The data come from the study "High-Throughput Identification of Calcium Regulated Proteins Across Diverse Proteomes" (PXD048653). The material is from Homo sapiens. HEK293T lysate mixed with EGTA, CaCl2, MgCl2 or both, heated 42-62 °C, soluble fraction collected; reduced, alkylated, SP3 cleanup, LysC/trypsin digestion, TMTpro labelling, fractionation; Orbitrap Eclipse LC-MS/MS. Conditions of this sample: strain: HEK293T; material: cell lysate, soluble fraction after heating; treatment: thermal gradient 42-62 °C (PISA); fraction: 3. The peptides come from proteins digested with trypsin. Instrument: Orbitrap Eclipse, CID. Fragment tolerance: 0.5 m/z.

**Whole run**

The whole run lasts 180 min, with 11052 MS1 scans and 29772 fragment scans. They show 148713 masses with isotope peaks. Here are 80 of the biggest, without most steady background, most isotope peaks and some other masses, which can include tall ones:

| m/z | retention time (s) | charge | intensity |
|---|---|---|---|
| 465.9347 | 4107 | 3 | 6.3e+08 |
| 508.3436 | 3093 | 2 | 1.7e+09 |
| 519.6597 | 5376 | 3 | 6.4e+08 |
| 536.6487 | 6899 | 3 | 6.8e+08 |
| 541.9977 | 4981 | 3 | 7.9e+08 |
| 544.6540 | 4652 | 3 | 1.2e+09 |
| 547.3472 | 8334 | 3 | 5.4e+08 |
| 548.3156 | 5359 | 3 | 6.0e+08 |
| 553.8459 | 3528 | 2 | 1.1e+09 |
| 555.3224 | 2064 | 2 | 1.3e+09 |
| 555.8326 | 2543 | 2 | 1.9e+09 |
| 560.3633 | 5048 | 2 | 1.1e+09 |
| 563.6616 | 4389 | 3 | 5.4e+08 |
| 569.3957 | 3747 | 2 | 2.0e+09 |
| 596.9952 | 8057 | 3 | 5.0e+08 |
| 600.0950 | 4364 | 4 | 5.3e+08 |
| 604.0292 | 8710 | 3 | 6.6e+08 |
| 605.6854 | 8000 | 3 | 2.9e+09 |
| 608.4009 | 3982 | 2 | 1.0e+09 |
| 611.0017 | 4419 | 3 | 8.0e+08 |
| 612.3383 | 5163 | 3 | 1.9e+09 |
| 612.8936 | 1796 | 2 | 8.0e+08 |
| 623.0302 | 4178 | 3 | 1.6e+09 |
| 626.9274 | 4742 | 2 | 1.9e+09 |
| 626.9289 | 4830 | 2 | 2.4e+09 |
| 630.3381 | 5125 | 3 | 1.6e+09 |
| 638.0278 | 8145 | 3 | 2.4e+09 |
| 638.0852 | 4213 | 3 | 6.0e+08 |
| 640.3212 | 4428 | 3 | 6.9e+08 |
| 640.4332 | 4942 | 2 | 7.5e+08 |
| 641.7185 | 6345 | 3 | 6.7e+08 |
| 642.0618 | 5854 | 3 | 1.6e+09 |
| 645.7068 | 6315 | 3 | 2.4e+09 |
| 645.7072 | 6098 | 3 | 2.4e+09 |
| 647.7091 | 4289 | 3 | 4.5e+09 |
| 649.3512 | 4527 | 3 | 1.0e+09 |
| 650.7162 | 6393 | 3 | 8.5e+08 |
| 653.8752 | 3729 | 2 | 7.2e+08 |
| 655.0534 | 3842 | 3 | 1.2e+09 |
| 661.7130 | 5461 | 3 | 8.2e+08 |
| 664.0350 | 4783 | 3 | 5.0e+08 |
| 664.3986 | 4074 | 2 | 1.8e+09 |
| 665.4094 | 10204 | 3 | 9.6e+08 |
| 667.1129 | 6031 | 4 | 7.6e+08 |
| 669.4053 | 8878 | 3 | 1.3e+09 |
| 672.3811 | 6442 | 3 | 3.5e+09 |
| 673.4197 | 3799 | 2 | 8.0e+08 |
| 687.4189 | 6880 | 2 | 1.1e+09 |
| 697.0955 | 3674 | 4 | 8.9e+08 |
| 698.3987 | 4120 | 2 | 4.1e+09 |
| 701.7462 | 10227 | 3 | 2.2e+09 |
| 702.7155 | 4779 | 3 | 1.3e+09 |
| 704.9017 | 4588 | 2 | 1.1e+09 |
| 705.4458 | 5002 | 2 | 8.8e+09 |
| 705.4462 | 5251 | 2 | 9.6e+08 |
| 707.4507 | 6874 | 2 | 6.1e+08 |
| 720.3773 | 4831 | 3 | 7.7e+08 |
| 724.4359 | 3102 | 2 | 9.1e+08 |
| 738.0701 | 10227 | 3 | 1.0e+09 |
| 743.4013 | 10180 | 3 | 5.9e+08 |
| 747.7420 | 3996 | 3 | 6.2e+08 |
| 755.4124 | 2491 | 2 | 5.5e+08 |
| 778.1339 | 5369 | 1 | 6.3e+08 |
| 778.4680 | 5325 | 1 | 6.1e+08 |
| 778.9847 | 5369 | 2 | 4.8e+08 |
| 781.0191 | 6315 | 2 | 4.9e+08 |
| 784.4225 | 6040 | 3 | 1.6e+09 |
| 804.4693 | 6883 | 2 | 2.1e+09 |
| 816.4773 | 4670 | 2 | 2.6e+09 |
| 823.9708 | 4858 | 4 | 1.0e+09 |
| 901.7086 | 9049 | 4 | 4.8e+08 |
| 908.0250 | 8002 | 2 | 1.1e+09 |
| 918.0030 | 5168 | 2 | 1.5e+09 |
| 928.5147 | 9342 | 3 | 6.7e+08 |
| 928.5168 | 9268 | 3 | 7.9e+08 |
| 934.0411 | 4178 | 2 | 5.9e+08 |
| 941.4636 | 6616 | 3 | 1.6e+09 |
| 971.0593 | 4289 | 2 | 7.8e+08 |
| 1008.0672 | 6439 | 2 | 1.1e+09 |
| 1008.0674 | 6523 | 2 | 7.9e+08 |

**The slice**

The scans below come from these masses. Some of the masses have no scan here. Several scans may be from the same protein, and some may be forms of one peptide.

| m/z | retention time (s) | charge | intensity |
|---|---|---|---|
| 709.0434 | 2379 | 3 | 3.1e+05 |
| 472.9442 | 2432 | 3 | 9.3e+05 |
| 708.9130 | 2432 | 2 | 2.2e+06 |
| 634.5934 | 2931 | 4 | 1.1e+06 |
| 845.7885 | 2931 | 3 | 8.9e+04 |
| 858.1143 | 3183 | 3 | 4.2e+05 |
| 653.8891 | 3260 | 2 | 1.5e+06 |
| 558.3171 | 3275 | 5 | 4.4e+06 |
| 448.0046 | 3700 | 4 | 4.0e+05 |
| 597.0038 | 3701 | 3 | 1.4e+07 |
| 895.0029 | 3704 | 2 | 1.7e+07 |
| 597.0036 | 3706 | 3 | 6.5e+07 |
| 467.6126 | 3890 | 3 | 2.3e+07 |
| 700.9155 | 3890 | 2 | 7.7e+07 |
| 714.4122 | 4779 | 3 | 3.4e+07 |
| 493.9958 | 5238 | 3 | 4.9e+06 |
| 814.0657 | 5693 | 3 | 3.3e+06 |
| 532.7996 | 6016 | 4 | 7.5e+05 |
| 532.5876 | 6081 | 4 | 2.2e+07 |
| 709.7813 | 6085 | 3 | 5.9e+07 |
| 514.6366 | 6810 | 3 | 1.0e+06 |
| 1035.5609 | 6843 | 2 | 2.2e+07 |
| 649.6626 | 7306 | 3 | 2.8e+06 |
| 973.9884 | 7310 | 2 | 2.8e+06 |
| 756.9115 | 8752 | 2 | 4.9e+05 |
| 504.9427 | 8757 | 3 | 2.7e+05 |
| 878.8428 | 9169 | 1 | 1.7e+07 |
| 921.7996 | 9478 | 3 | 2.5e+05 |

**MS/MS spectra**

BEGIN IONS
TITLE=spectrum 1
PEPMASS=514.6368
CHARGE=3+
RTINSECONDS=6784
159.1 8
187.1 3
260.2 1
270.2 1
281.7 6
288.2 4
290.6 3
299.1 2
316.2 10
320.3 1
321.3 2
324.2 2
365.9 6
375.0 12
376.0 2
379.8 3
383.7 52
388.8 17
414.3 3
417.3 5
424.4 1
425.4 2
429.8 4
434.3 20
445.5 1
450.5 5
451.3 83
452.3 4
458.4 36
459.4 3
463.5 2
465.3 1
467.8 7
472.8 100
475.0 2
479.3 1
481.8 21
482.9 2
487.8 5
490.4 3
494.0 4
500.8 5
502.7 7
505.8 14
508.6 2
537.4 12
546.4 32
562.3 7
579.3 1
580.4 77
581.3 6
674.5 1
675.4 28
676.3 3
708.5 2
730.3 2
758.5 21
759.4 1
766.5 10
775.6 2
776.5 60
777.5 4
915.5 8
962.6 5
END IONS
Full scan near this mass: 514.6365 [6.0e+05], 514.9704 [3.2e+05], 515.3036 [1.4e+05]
Assigned peaks: y(1) 451.3, y(2) 580.4, y(3) 766.5, y(3)++ 383.7, y(4)++ 434.3, b(2) 562.3, b(3) 675.4, b(4) 776.5, b(4)++ 388.8, b(5) 962.6, b(6)++ 546.4, b(4)-H2O 758.5, b(4)-H2O++ 379.8, b(5)-H2O++ 472.8, b(6)-H2O++ 537.4, b(5)++ or y(5)-H2O++ 481.8, W immonium 159.1, y(1) iso1 452.3, y(2) iso1 581.3, b(3) iso1 676.3, b(4)-H2O iso1 759.4, b(4) iso1 777.5
Proposed peptide: (+304.21)-AWLTWEK(+304.21), 0.99

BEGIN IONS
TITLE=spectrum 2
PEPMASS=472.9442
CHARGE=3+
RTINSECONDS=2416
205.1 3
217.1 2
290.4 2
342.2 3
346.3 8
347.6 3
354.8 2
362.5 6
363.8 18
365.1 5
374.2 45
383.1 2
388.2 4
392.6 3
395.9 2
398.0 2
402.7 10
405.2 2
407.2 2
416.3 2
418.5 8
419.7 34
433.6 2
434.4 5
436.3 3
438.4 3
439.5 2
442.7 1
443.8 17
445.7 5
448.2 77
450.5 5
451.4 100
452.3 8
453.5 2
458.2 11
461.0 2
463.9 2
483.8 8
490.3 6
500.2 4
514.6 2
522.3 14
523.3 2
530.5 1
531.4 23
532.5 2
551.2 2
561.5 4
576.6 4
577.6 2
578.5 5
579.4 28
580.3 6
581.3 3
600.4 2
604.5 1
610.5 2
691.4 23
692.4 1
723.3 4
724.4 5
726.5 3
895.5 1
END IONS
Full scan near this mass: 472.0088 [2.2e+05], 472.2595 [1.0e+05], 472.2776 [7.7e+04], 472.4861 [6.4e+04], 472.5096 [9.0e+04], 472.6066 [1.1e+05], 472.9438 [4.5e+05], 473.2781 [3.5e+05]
Assigned peaks: y(1) 451.4, y(2) 522.3, y(3) 579.4, y(4) 726.5, y(4)++ 363.8, y(5)++ 443.8, y(6)++ 500.2, b(1) 418.5, b(2) 531.4, b(3) 691.4, b(3)++ 346.3, b(4)++ 419.7, b(5) 895.5, b(5)++ 448.2, b(6)++ 483.8, y(3)-H2O 561.5, y(1) iso1 452.3, y(2) iso1 523.3, b(2) iso1 532.5, y(3) iso1 580.3, b(3) iso1 692.4
Proposed peptide: (+304.21)-IIC(+57.02)M(+15.99)GAK(+304.21), 0.99

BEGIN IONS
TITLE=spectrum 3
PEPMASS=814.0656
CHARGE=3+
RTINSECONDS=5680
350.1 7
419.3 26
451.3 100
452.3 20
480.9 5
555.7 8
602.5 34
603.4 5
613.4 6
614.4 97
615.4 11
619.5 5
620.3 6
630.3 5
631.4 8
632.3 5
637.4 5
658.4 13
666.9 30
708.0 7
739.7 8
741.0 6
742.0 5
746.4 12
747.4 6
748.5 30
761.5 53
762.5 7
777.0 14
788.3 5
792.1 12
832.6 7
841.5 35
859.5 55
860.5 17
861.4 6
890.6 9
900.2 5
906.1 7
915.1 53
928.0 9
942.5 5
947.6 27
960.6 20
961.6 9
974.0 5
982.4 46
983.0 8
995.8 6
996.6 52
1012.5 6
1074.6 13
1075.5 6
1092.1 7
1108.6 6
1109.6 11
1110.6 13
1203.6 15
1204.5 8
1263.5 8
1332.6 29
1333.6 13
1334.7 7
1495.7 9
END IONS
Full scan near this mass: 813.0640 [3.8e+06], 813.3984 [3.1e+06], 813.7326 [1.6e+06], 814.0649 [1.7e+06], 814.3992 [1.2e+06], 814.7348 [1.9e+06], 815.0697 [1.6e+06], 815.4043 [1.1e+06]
Assigned peaks: y(1) 451.3, b(1) 419.3, b(3) 631.4, b(4) 746.4, b(5) 859.5, b(6) 960.6, b(7) 1074.6, b(8) 1203.6, b(8)++ 602.5, b(9) 1332.6, b(9)++ 666.9, b(10) 1495.7, b(10)++ 748.5, b(11)++ 777.0, b(13)++ 915.1, b(3)-H2O 613.4, b(3)-NH3 614.4, b(6)-H2O 942.5, b(12)-H2O++ 832.6, b(13)-H2O++ 906.1, b(12)++ or b(5)-H2O 841.5, y(1) iso1 452.3, b(3)-NH3 iso1 615.4, b(4) iso1 747.4, b(5) iso1 860.5, b(6) iso1 961.6, b(7) iso1 1075.5, b(8) iso1 1204.5, b(9) iso1 1333.6
Proposed peptide: (+304.21)-NPDDITNEEYGEFC(+57.02)K(+304.21) selected as M+1, 0.90

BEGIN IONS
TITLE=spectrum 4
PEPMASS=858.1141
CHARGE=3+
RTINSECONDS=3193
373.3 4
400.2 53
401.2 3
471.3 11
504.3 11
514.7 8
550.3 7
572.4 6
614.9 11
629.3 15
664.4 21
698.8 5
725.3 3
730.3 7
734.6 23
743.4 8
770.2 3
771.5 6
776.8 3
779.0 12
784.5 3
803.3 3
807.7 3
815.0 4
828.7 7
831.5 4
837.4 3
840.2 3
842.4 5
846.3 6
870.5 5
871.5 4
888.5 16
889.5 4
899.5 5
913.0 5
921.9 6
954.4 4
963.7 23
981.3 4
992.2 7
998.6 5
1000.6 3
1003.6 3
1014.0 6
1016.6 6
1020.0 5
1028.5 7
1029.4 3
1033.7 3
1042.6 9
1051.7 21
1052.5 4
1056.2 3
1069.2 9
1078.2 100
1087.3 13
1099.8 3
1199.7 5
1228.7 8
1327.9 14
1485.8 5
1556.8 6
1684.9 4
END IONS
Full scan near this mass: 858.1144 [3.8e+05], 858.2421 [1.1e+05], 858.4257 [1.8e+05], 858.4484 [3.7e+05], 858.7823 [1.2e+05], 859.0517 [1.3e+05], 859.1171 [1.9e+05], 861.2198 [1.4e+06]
Assigned peaks: y(4) 400.2, y(5) 471.3, y(6) 572.4, y(7) 629.3, y(8) 730.3, y(9) 831.5, y(10) 888.5, y(11) 1016.6, y(18)++ 837.4, b(3) 504.3, b(6) 771.5, b(7) 899.5, b(8) 1028.5, b(10) 1228.7, b(11) 1327.9, b(13) 1485.8, b(14) 1556.8, b(14)++ 779.0, b(15) 1684.9, b(17)++ 921.9, b(20)++ 1051.7, b(21)++ 1087.3, b(24)++ 1199.7, y(10)-H2O 870.5, b(13)-H2O++ 734.6, b(17)-H2O++ 913.0, b(18)-H2O++ 963.7, b(20)-H2O++ 1042.6, b(21)-H2O++ 1078.2, a(8) 1000.6, y(4) iso1 401.2, y(10) iso1 889.5, b(8) iso1 1029.4
Proposed peptide: (+304.21)-AGAPGIQEAEVSAAQGTTGTAPGAR, 0.99

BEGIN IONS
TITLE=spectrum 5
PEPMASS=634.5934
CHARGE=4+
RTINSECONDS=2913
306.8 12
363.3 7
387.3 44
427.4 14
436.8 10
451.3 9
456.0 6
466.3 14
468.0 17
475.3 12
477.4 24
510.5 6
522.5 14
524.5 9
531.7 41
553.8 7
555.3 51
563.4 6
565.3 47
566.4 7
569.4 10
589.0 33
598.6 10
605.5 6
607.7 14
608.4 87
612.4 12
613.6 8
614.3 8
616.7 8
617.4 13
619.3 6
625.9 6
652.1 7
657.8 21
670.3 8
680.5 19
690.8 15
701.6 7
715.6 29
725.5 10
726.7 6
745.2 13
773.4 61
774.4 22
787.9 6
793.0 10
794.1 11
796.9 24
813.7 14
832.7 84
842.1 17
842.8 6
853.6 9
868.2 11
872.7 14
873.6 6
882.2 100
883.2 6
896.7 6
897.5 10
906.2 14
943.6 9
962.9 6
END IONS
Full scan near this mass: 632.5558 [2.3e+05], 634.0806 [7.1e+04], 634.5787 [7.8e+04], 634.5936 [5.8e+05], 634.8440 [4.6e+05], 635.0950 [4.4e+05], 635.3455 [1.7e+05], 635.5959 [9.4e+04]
Assigned peaks: y(3) 466.3, y(4) 565.3, y(6) 773.4, y(6)++ 387.3, y(7) 872.7, y(7)++ 436.8, y(8) 943.6, y(9)++ 553.8, y(11)++ 652.1, y(12)++ 680.5, y(14)++ 813.7, y(15)++ 842.1, y(16)++ 906.2, y(17)++ 962.9, b(2) 475.3, b(3) 612.4, b(3)++ 306.8, b(4) 725.5, b(4)++ 363.3, b(5) 853.6, b(5)++ 427.4, b(6)++ 456.0, b(7)++ 524.5, b(8)++ 589.0, b(9)++ 617.4, b(11)++ 715.6, b(12)++ 796.9, b(12)+++ 531.7, b(13)++ 832.7, b(13)+++ 555.3, b(14)++ 882.2, y(5)-NH3 619.3, y(13)++ or b(18)+++ 745.2, y(4) iso1 566.4, y(6) iso1 774.4, y(7) iso1 873.6
Proposed peptide: (+304.21)-AVHLQGHEGPVYAVHAVYQR, 0.99

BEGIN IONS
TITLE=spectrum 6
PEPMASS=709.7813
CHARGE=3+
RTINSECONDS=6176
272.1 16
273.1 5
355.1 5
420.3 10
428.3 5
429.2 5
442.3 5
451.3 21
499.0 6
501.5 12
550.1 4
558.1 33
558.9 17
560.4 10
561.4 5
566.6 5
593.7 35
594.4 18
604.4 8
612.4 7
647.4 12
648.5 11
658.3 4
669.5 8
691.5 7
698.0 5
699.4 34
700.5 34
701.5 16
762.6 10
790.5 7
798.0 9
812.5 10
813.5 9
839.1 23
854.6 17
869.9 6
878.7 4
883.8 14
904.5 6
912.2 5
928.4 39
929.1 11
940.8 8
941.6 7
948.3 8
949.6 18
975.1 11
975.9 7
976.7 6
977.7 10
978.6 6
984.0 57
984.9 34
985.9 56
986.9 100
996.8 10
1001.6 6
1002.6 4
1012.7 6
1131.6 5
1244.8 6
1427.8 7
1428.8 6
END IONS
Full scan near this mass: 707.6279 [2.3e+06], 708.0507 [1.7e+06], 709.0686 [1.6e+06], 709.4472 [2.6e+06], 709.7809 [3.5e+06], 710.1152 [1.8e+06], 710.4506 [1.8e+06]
Assigned peaks: y(1) 451.3, y(2) 883.8, y(2)++ 442.3, y(3) 996.8, y(3)++ 499.0, y(5)++ 612.4, y(6)++ 669.5, y(8)++ 762.6, y(9)++ 798.0, y(10)++ 854.6, b(1) 420.3, b(3) 604.4, b(4) 691.5, b(5) 790.5, b(6) 904.5, b(8) 1131.6, b(8)++ 566.6, b(9) 1244.8, b(10)++ 839.1, b(7)-NH3 1001.6, b(7)-NH3 iso1 1002.6
Proposed peptide: (+304.21)-DLASVNNLLK(+304.21)K(+304.21), 0.99

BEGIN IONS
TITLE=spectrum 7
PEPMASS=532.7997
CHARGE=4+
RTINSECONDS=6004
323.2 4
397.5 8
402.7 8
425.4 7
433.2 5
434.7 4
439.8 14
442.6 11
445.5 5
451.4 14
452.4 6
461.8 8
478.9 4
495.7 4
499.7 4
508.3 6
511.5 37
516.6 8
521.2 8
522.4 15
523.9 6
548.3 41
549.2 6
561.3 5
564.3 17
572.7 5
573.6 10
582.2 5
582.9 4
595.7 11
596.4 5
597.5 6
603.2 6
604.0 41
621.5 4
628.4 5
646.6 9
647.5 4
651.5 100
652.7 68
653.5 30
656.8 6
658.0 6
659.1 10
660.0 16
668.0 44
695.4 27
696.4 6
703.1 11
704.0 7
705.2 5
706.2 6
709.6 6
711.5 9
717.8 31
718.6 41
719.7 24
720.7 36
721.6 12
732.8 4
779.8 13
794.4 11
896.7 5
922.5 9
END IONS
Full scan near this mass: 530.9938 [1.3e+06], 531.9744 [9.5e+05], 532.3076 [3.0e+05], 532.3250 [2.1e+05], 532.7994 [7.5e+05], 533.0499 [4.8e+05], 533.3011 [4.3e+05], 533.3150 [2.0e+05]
Assigned peaks: none made
Proposed peptide: unknown

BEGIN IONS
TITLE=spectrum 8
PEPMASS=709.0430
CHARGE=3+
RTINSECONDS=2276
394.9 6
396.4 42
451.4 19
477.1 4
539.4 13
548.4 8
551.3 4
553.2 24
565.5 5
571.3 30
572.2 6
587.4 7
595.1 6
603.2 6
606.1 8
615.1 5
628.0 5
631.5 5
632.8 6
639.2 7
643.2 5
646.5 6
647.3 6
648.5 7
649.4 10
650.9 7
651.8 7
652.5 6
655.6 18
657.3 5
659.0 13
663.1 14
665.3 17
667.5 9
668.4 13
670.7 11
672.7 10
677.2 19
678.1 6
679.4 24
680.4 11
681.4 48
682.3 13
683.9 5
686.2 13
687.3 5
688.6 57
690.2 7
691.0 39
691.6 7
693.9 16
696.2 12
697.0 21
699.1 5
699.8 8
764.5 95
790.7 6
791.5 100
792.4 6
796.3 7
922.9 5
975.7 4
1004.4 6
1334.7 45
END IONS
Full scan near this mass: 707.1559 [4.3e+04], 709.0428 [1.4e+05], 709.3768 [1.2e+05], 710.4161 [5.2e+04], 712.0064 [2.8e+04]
Assigned peaks: y(1) 451.4, y(4) 791.5, y(4)++ 396.4, y(10)++ 632.8, y(11)++ 681.4, b(2) 539.4, b(5) 764.5, b(8) 975.7, b(12) 1334.7, b(10)-H2O++ 551.3, b(12)-H2O++ 659.0, y(4) iso1 792.4
Proposed peptide: (+304.21)-FSPGAPGGSGSQPN(+0.98)QK(+304.21), 0.50 or (+304.21)-FSPGAPGGSGSQPNQ(+0.98)K(+304.21), 0.35

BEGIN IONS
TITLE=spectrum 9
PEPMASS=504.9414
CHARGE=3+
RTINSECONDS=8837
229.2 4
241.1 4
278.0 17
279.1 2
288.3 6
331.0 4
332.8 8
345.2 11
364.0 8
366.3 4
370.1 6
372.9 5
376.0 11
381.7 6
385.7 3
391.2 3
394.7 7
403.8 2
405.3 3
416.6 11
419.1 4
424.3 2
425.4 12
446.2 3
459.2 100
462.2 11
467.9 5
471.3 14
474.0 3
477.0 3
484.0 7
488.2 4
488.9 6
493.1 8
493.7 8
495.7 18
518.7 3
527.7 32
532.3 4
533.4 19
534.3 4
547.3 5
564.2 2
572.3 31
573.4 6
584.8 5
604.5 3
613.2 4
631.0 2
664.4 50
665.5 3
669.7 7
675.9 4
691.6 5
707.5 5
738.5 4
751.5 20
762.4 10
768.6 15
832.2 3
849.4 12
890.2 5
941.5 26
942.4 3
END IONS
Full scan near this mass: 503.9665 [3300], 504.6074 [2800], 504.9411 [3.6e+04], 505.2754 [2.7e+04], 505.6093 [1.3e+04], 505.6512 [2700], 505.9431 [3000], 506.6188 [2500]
Assigned peaks: y(2) 288.3, y(3) 345.2, y(4) 459.2, y(5) 572.3, y(6) 762.4, y(6)++ 381.7, y(7) 849.4, y(7)++ 425.4, y(9)++ 547.3, b(2) 533.4, b(3) 664.4, b(3)++ 332.8, b(4) 751.5, b(5) 941.5, b(5)++ 471.3, b(6)++ 527.7, b(7)++ 584.8, b(5)-H2O++ 462.2, b(2) iso1 534.3, y(5) iso1 573.4, b(3) iso1 665.5, b(5) iso1 942.4
Proposed peptide: (+304.21)-DLMSW(+3.99)INGIR, 0.90

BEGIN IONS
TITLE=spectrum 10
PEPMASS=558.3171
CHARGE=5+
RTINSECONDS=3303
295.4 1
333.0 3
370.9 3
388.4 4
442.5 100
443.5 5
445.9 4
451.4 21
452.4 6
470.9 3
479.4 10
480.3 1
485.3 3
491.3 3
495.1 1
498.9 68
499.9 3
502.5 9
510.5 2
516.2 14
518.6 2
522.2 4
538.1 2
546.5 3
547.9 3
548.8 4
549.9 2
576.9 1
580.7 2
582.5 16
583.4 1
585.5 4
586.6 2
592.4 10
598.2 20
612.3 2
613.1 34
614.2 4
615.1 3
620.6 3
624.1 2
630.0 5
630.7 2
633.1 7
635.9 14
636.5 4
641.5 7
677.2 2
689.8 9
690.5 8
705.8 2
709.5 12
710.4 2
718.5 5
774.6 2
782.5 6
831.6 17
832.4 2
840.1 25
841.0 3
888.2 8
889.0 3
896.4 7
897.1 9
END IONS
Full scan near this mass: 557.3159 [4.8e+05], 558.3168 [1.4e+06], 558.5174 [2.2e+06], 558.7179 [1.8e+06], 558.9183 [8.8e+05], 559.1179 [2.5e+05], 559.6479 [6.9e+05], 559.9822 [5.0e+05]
Assigned peaks: y(1) 451.4, y(2)++ 442.5, y(3)++ 498.9, y(5)++ 613.1, b(6)++ 502.5, b(7)++ 582.5, b(9)++ 689.8, b(10)++ 718.5, b(11)++ 782.5, b(12)++ 840.1, b(13)++ 896.4, b(10)-H2O++ 709.5, y(1) iso1 452.4
Proposed peptide: (+304.21)-DRVNDVC(+57.02)TNGQDLIK(+304.21)K(+304.21), 0.99

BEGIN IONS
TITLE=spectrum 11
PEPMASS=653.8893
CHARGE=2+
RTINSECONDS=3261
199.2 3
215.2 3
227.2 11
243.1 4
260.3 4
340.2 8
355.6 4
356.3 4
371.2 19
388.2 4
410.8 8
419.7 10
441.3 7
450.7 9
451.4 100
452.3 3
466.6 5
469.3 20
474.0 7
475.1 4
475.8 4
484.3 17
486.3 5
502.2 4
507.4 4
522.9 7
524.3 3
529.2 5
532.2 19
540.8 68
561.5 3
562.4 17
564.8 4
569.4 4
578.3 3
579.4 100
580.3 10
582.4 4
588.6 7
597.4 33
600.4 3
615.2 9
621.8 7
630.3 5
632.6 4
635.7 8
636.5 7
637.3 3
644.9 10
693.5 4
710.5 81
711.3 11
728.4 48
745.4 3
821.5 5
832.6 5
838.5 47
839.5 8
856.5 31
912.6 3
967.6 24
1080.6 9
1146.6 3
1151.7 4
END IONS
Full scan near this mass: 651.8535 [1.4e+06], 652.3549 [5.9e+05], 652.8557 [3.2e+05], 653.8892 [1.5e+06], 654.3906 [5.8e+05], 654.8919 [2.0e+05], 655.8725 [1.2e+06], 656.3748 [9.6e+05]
Assigned peaks: y(1) 451.4, y(2) 579.4, y(3) 710.5, y(4) 838.5, y(4)++ 419.7, y(5) 967.6, y(5)++ 484.3, y(6) 1080.6, y(6)++ 540.8, b(2) 227.2, b(3) 340.2, b(4) 469.3, b(5) 597.4, b(6) 728.4, b(7) 856.5, y(2)-H2O 561.5, y(2)-NH3 562.4, y(3)-NH3 693.5, y(4)-NH3 821.5, a(2) 199.2, a(4) 441.3, a(5) 569.4, precursor-H2O++ 644.9, y(1) iso1 452.3, y(2) iso1 580.3, y(3) iso1 711.3
Proposed peptide: LILEQMQK(+304.21), 0.99

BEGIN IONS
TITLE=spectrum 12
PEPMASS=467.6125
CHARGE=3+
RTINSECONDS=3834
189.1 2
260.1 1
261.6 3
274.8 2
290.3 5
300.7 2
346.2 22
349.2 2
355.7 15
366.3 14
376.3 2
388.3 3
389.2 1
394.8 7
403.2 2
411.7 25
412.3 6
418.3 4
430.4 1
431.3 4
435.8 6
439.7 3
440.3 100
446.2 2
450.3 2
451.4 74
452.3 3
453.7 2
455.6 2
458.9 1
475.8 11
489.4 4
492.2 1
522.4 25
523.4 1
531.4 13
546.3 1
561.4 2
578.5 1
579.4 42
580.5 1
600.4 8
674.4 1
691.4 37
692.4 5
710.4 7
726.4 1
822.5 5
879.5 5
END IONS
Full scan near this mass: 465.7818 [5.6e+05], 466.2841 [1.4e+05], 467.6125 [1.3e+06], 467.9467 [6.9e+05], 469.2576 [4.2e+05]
Against scan 2, the neutral mass is about 16.00 Da lighter. The peaks in common include scan 2's b(1), b(2), b(3), b(3)++, y(1), y(2) and y(3). Shifted by that mass, divided by the ion's charge: scan 2's b(4)++ to 411.7, b(5) to 879.5, b(5)++ to 440.3, b(6)++ to 475.8, y(4) to 710.4.
Assigned peaks: y(1) 451.4, y(2) 522.4, y(3) 579.4, y(3)++ 290.3, y(4) 710.4, y(4)++ 355.7, y(5)++ 435.8, b(1) 418.3, b(2) 531.4, b(3) 691.4, b(3)++ 346.2, b(4) 822.5, b(4)++ 411.7, b(5) 879.5, b(5)++ 440.3, b(6)++ 475.8, y(3)-H2O 561.4, b(5)-H2O++ 431.3, y(1) iso1 452.3, y(2) iso1 523.4, y(3) iso1 580.5, b(3) iso1 692.4
Proposed peptide: (+304.21)-IIC(+57.02)MGAK(+304.21), 0.99

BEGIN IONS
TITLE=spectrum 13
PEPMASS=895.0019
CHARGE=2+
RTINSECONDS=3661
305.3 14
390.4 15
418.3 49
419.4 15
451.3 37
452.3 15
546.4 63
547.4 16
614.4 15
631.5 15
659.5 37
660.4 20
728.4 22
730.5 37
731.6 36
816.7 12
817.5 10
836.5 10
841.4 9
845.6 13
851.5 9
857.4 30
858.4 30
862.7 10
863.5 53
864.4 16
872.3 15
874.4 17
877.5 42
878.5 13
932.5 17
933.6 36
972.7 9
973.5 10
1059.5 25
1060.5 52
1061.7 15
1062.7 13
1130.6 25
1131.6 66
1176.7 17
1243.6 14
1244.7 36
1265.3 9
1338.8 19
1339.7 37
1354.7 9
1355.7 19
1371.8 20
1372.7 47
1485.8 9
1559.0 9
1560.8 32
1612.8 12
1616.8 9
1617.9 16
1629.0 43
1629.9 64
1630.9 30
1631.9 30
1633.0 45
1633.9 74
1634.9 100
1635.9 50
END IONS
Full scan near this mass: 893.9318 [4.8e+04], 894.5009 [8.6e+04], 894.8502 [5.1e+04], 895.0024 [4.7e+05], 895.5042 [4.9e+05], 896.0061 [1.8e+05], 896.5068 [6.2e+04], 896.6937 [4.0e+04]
Assigned peaks: y(1) 451.3, y(2) 614.4, y(3) 728.4, y(4) 857.4, y(5) 972.7, y(6) 1059.5, y(7) 1130.6, y(8) 1243.6, y(9) 1371.8, b(1) 418.3, b(2) 546.4, b(3) 659.5, b(4) 730.5, b(6) 932.5, b(9) 1338.8, y(9)-NH3 1354.7, a(1) 390.4, a(3) 631.5, b(1) iso1 419.4, y(1) iso1 452.3, b(2) iso1 547.4, b(3) iso1 660.4
Proposed peptide: (+304.21)-LQIASDENYK(+304.21), 0.99

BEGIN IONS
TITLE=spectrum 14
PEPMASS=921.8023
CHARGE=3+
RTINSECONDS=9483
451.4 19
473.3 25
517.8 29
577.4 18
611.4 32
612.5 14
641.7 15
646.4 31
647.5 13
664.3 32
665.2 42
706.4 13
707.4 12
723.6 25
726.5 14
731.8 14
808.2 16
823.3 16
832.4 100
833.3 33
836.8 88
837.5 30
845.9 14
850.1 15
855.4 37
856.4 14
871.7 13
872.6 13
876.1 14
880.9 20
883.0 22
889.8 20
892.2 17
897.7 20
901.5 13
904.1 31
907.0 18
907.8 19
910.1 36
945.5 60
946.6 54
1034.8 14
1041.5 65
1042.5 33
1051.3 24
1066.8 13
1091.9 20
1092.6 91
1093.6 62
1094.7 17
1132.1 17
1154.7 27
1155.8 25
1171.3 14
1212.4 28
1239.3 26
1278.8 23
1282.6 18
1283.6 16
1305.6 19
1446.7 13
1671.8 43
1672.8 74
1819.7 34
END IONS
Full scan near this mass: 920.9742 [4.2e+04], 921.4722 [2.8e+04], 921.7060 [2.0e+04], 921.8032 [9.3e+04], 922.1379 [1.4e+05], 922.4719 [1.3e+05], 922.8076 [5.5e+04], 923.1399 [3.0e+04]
Assigned peaks: y(4) 611.4, y(5) 726.5, y(6) 855.4, y(7) 1041.5, y(8) 1154.7, y(9) 1282.6, y(9)++ 641.7, y(10)++ 723.6, y(12) 1671.8, y(12)++ 836.8, y(13)++ 910.1, b(3) 577.4, b(4) 664.3, b(6) 832.4, b(7) 945.5, b(7)++ 473.3, b(8) 1092.6, y(6)-H2O 837.5, b(4)-H2O 646.4, y(4) iso1 612.5, b(4)-H2O iso1 647.5, b(6) iso1 833.3, y(6) iso1 856.4, y(7) iso1 1042.5, b(8) iso1 1093.6, y(9) iso1 1283.6
Proposed peptide: (+304.21)-SNASPAIFPEYQLWEDHWIR, 0.99

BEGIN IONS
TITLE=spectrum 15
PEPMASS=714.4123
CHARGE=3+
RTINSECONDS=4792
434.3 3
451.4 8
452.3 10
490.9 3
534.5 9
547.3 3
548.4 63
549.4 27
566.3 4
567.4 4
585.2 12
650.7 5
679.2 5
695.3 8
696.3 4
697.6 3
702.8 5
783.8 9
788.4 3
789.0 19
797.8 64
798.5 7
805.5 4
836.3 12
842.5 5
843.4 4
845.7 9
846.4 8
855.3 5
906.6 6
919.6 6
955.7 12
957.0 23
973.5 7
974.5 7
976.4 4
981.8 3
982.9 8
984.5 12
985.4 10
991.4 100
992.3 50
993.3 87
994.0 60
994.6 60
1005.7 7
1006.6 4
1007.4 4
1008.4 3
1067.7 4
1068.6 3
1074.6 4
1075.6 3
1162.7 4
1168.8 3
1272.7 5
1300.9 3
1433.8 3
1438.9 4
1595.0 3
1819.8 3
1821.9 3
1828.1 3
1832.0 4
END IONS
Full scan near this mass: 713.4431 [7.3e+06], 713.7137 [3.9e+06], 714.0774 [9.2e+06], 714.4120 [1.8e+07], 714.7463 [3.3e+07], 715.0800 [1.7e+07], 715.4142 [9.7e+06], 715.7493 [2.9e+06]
Assigned peaks: y(1) 451.4, y(2) 548.4, y(3)++ 490.9, y(4) 1067.7, y(4)++ 534.5, y(5) 1168.8, y(5)++ 585.2, y(6)++ 650.7, y(9)++ 845.7, b(1) 452.3, b(2) 566.3, b(3) 695.3, b(4) 842.5, b(5) 973.5, b(6) 1074.6, b(8)++ 797.8, b(3) iso1 696.3, y(4) iso1 1068.6
Proposed peptide: (+304.21)-FNEFMTSK(+304.21)PK(+304.21), 0.99

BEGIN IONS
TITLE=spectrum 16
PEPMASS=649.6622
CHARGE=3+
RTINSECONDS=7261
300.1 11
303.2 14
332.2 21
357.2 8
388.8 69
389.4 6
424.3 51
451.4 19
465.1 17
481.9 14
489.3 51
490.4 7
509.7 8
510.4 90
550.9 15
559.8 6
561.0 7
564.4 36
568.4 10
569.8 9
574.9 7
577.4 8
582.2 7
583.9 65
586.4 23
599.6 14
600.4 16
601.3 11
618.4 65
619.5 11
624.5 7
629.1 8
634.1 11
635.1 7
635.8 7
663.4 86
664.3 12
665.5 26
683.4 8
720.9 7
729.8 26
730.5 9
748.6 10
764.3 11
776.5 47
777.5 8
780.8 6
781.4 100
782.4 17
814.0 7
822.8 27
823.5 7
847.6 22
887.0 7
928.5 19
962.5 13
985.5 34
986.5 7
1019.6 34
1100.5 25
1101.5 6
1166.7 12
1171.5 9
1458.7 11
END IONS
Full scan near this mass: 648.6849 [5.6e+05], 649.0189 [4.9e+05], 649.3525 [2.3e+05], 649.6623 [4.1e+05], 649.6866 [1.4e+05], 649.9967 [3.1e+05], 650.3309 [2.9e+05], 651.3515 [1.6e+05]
Assigned peaks: y(2) 303.2, y(3) 489.3, y(4) 618.4, y(5) 781.4, y(6) 928.5, y(6)++ 465.1, y(7) 985.5, y(8) 1100.5, y(8)++ 550.9, y(9) 1171.5, y(9)++ 586.4, b(2) 564.4, b(3) 663.4, b(3)++ 332.2, b(4) 776.5, b(4)++ 388.8, b(5) 847.6, b(5)++ 424.3, b(6) 962.5, b(6)++ 481.9, b(7) 1019.6, b(7)++ 510.4, b(8) 1166.7, b(8)++ 583.9, b(9)++ 665.5, b(10) 1458.7, b(10)++ 729.8, b(11)++ 822.8, b(12)++ 887.0, y(4)-H2O 600.4, y(5)-NH3 764.3, y(9)-H2O++ 577.4, y(11)-H2O++ 683.4, b(8)-H2O++ 574.9, b(10)-H2O++ 720.9, b(11)-H2O++ 814.0, y(3) iso1 490.4, y(4) iso1 619.5, b(3) iso1 664.3, b(4) iso1 777.5, y(5) iso1 782.4, y(7) iso1 986.5, y(8) iso1 1101.5
Proposed peptide: (+304.21)-C(+57.02)VVLADGFYEWQR, 0.99

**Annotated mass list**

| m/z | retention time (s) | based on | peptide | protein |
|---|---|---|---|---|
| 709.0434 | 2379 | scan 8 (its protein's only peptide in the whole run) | (+304.21)-FSPGAPGGSGSQPN(+0.98)QK(+304.21) (only a guess) | ZYX, if the peptide is right (rests on one peptide) |
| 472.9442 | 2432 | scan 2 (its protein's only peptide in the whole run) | (+304.21)-IIC(+57.02)M(+15.99)GAK(+304.21) | GGCT (rests on one peptide) |
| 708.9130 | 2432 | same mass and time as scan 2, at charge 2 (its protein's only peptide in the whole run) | (+304.21)-IIC(+57.02)M(+15.99)GAK(+304.21) | GGCT (rests on one peptide) |
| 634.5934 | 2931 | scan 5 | (+304.21)-AVHLQGHEGPVYAVHAVYQR | ELP2 |
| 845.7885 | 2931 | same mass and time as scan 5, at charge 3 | (+304.21)-AVHLQGHEGPVYAVHAVYQR | ELP2 |
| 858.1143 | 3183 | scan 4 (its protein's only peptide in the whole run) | (+304.21)-AGAPGIQEAEVSAAQGTTGTAPGAR | CCDC8 (rests on one peptide) |
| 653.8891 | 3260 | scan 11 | LILEQMQK(+304.21) | STIP1 |
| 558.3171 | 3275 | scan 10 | (+304.21)-DRVNDVC(+57.02)TNGQDLIK(+304.21)K(+304.21) | SPTAN1 |
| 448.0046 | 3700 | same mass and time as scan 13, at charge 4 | (+304.21)-LQIASDENYK(+304.21) | SPTAN1 |
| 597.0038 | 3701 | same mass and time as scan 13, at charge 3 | (+304.21)-LQIASDENYK(+304.21) | SPTAN1 |
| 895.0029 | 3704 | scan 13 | (+304.21)-LQIASDENYK(+304.21) | SPTAN1 |
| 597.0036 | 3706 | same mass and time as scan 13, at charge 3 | (+304.21)-LQIASDENYK(+304.21) | SPTAN1 |
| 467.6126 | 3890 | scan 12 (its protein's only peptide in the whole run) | (+304.21)-IIC(+57.02)MGAK(+304.21) | GGCT (rests on one peptide) |
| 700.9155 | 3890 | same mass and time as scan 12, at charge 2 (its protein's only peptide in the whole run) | (+304.21)-IIC(+57.02)MGAK(+304.21) | GGCT (rests on one peptide) |
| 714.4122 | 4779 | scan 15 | (+304.21)-FNEFMTSK(+304.21)PK(+304.21) | FNBP1 |
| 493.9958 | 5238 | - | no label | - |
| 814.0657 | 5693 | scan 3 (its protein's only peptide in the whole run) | (+304.21)-NPDDITNEEYGEFC(+57.02)K(+304.21) selected as M+1 | HSP90AA2P (rests on one peptide) |
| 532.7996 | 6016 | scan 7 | no label | - |
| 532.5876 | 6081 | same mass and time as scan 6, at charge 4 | (+304.21)-DLASVNNLLK(+304.21)K(+304.21) | SPTAN1 |
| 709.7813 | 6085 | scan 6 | (+304.21)-DLASVNNLLK(+304.21)K(+304.21) | SPTAN1 |
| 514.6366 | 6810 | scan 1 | (+304.21)-AWLTWEK(+304.21) | RB1 |
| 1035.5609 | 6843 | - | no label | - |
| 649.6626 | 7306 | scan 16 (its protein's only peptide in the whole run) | (+304.21)-C(+57.02)VVLADGFYEWQR | HMCES (rests on one peptide) |
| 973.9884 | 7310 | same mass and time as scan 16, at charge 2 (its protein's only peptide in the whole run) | (+304.21)-C(+57.02)VVLADGFYEWQR | HMCES (rests on one peptide) |
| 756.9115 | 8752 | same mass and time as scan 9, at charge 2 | (+304.21)-DLMSW(+3.99)INGIR | SPTAN1 |
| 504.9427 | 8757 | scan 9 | (+304.21)-DLMSW(+3.99)INGIR | SPTAN1 |
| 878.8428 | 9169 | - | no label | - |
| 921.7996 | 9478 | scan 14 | (+304.21)-SNASPAIFPEYQLWEDHWIR | TRRAP |

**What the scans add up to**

- Scans 6, 9, 10 and 13: 4 peptides of Spectrin alpha chain, non-erythrocytic 1 (SPTAN1, Q13813). These scans cover residues 64-73, 1350-1359, 1689-1699 and 1924-1939 of its 2472 residues.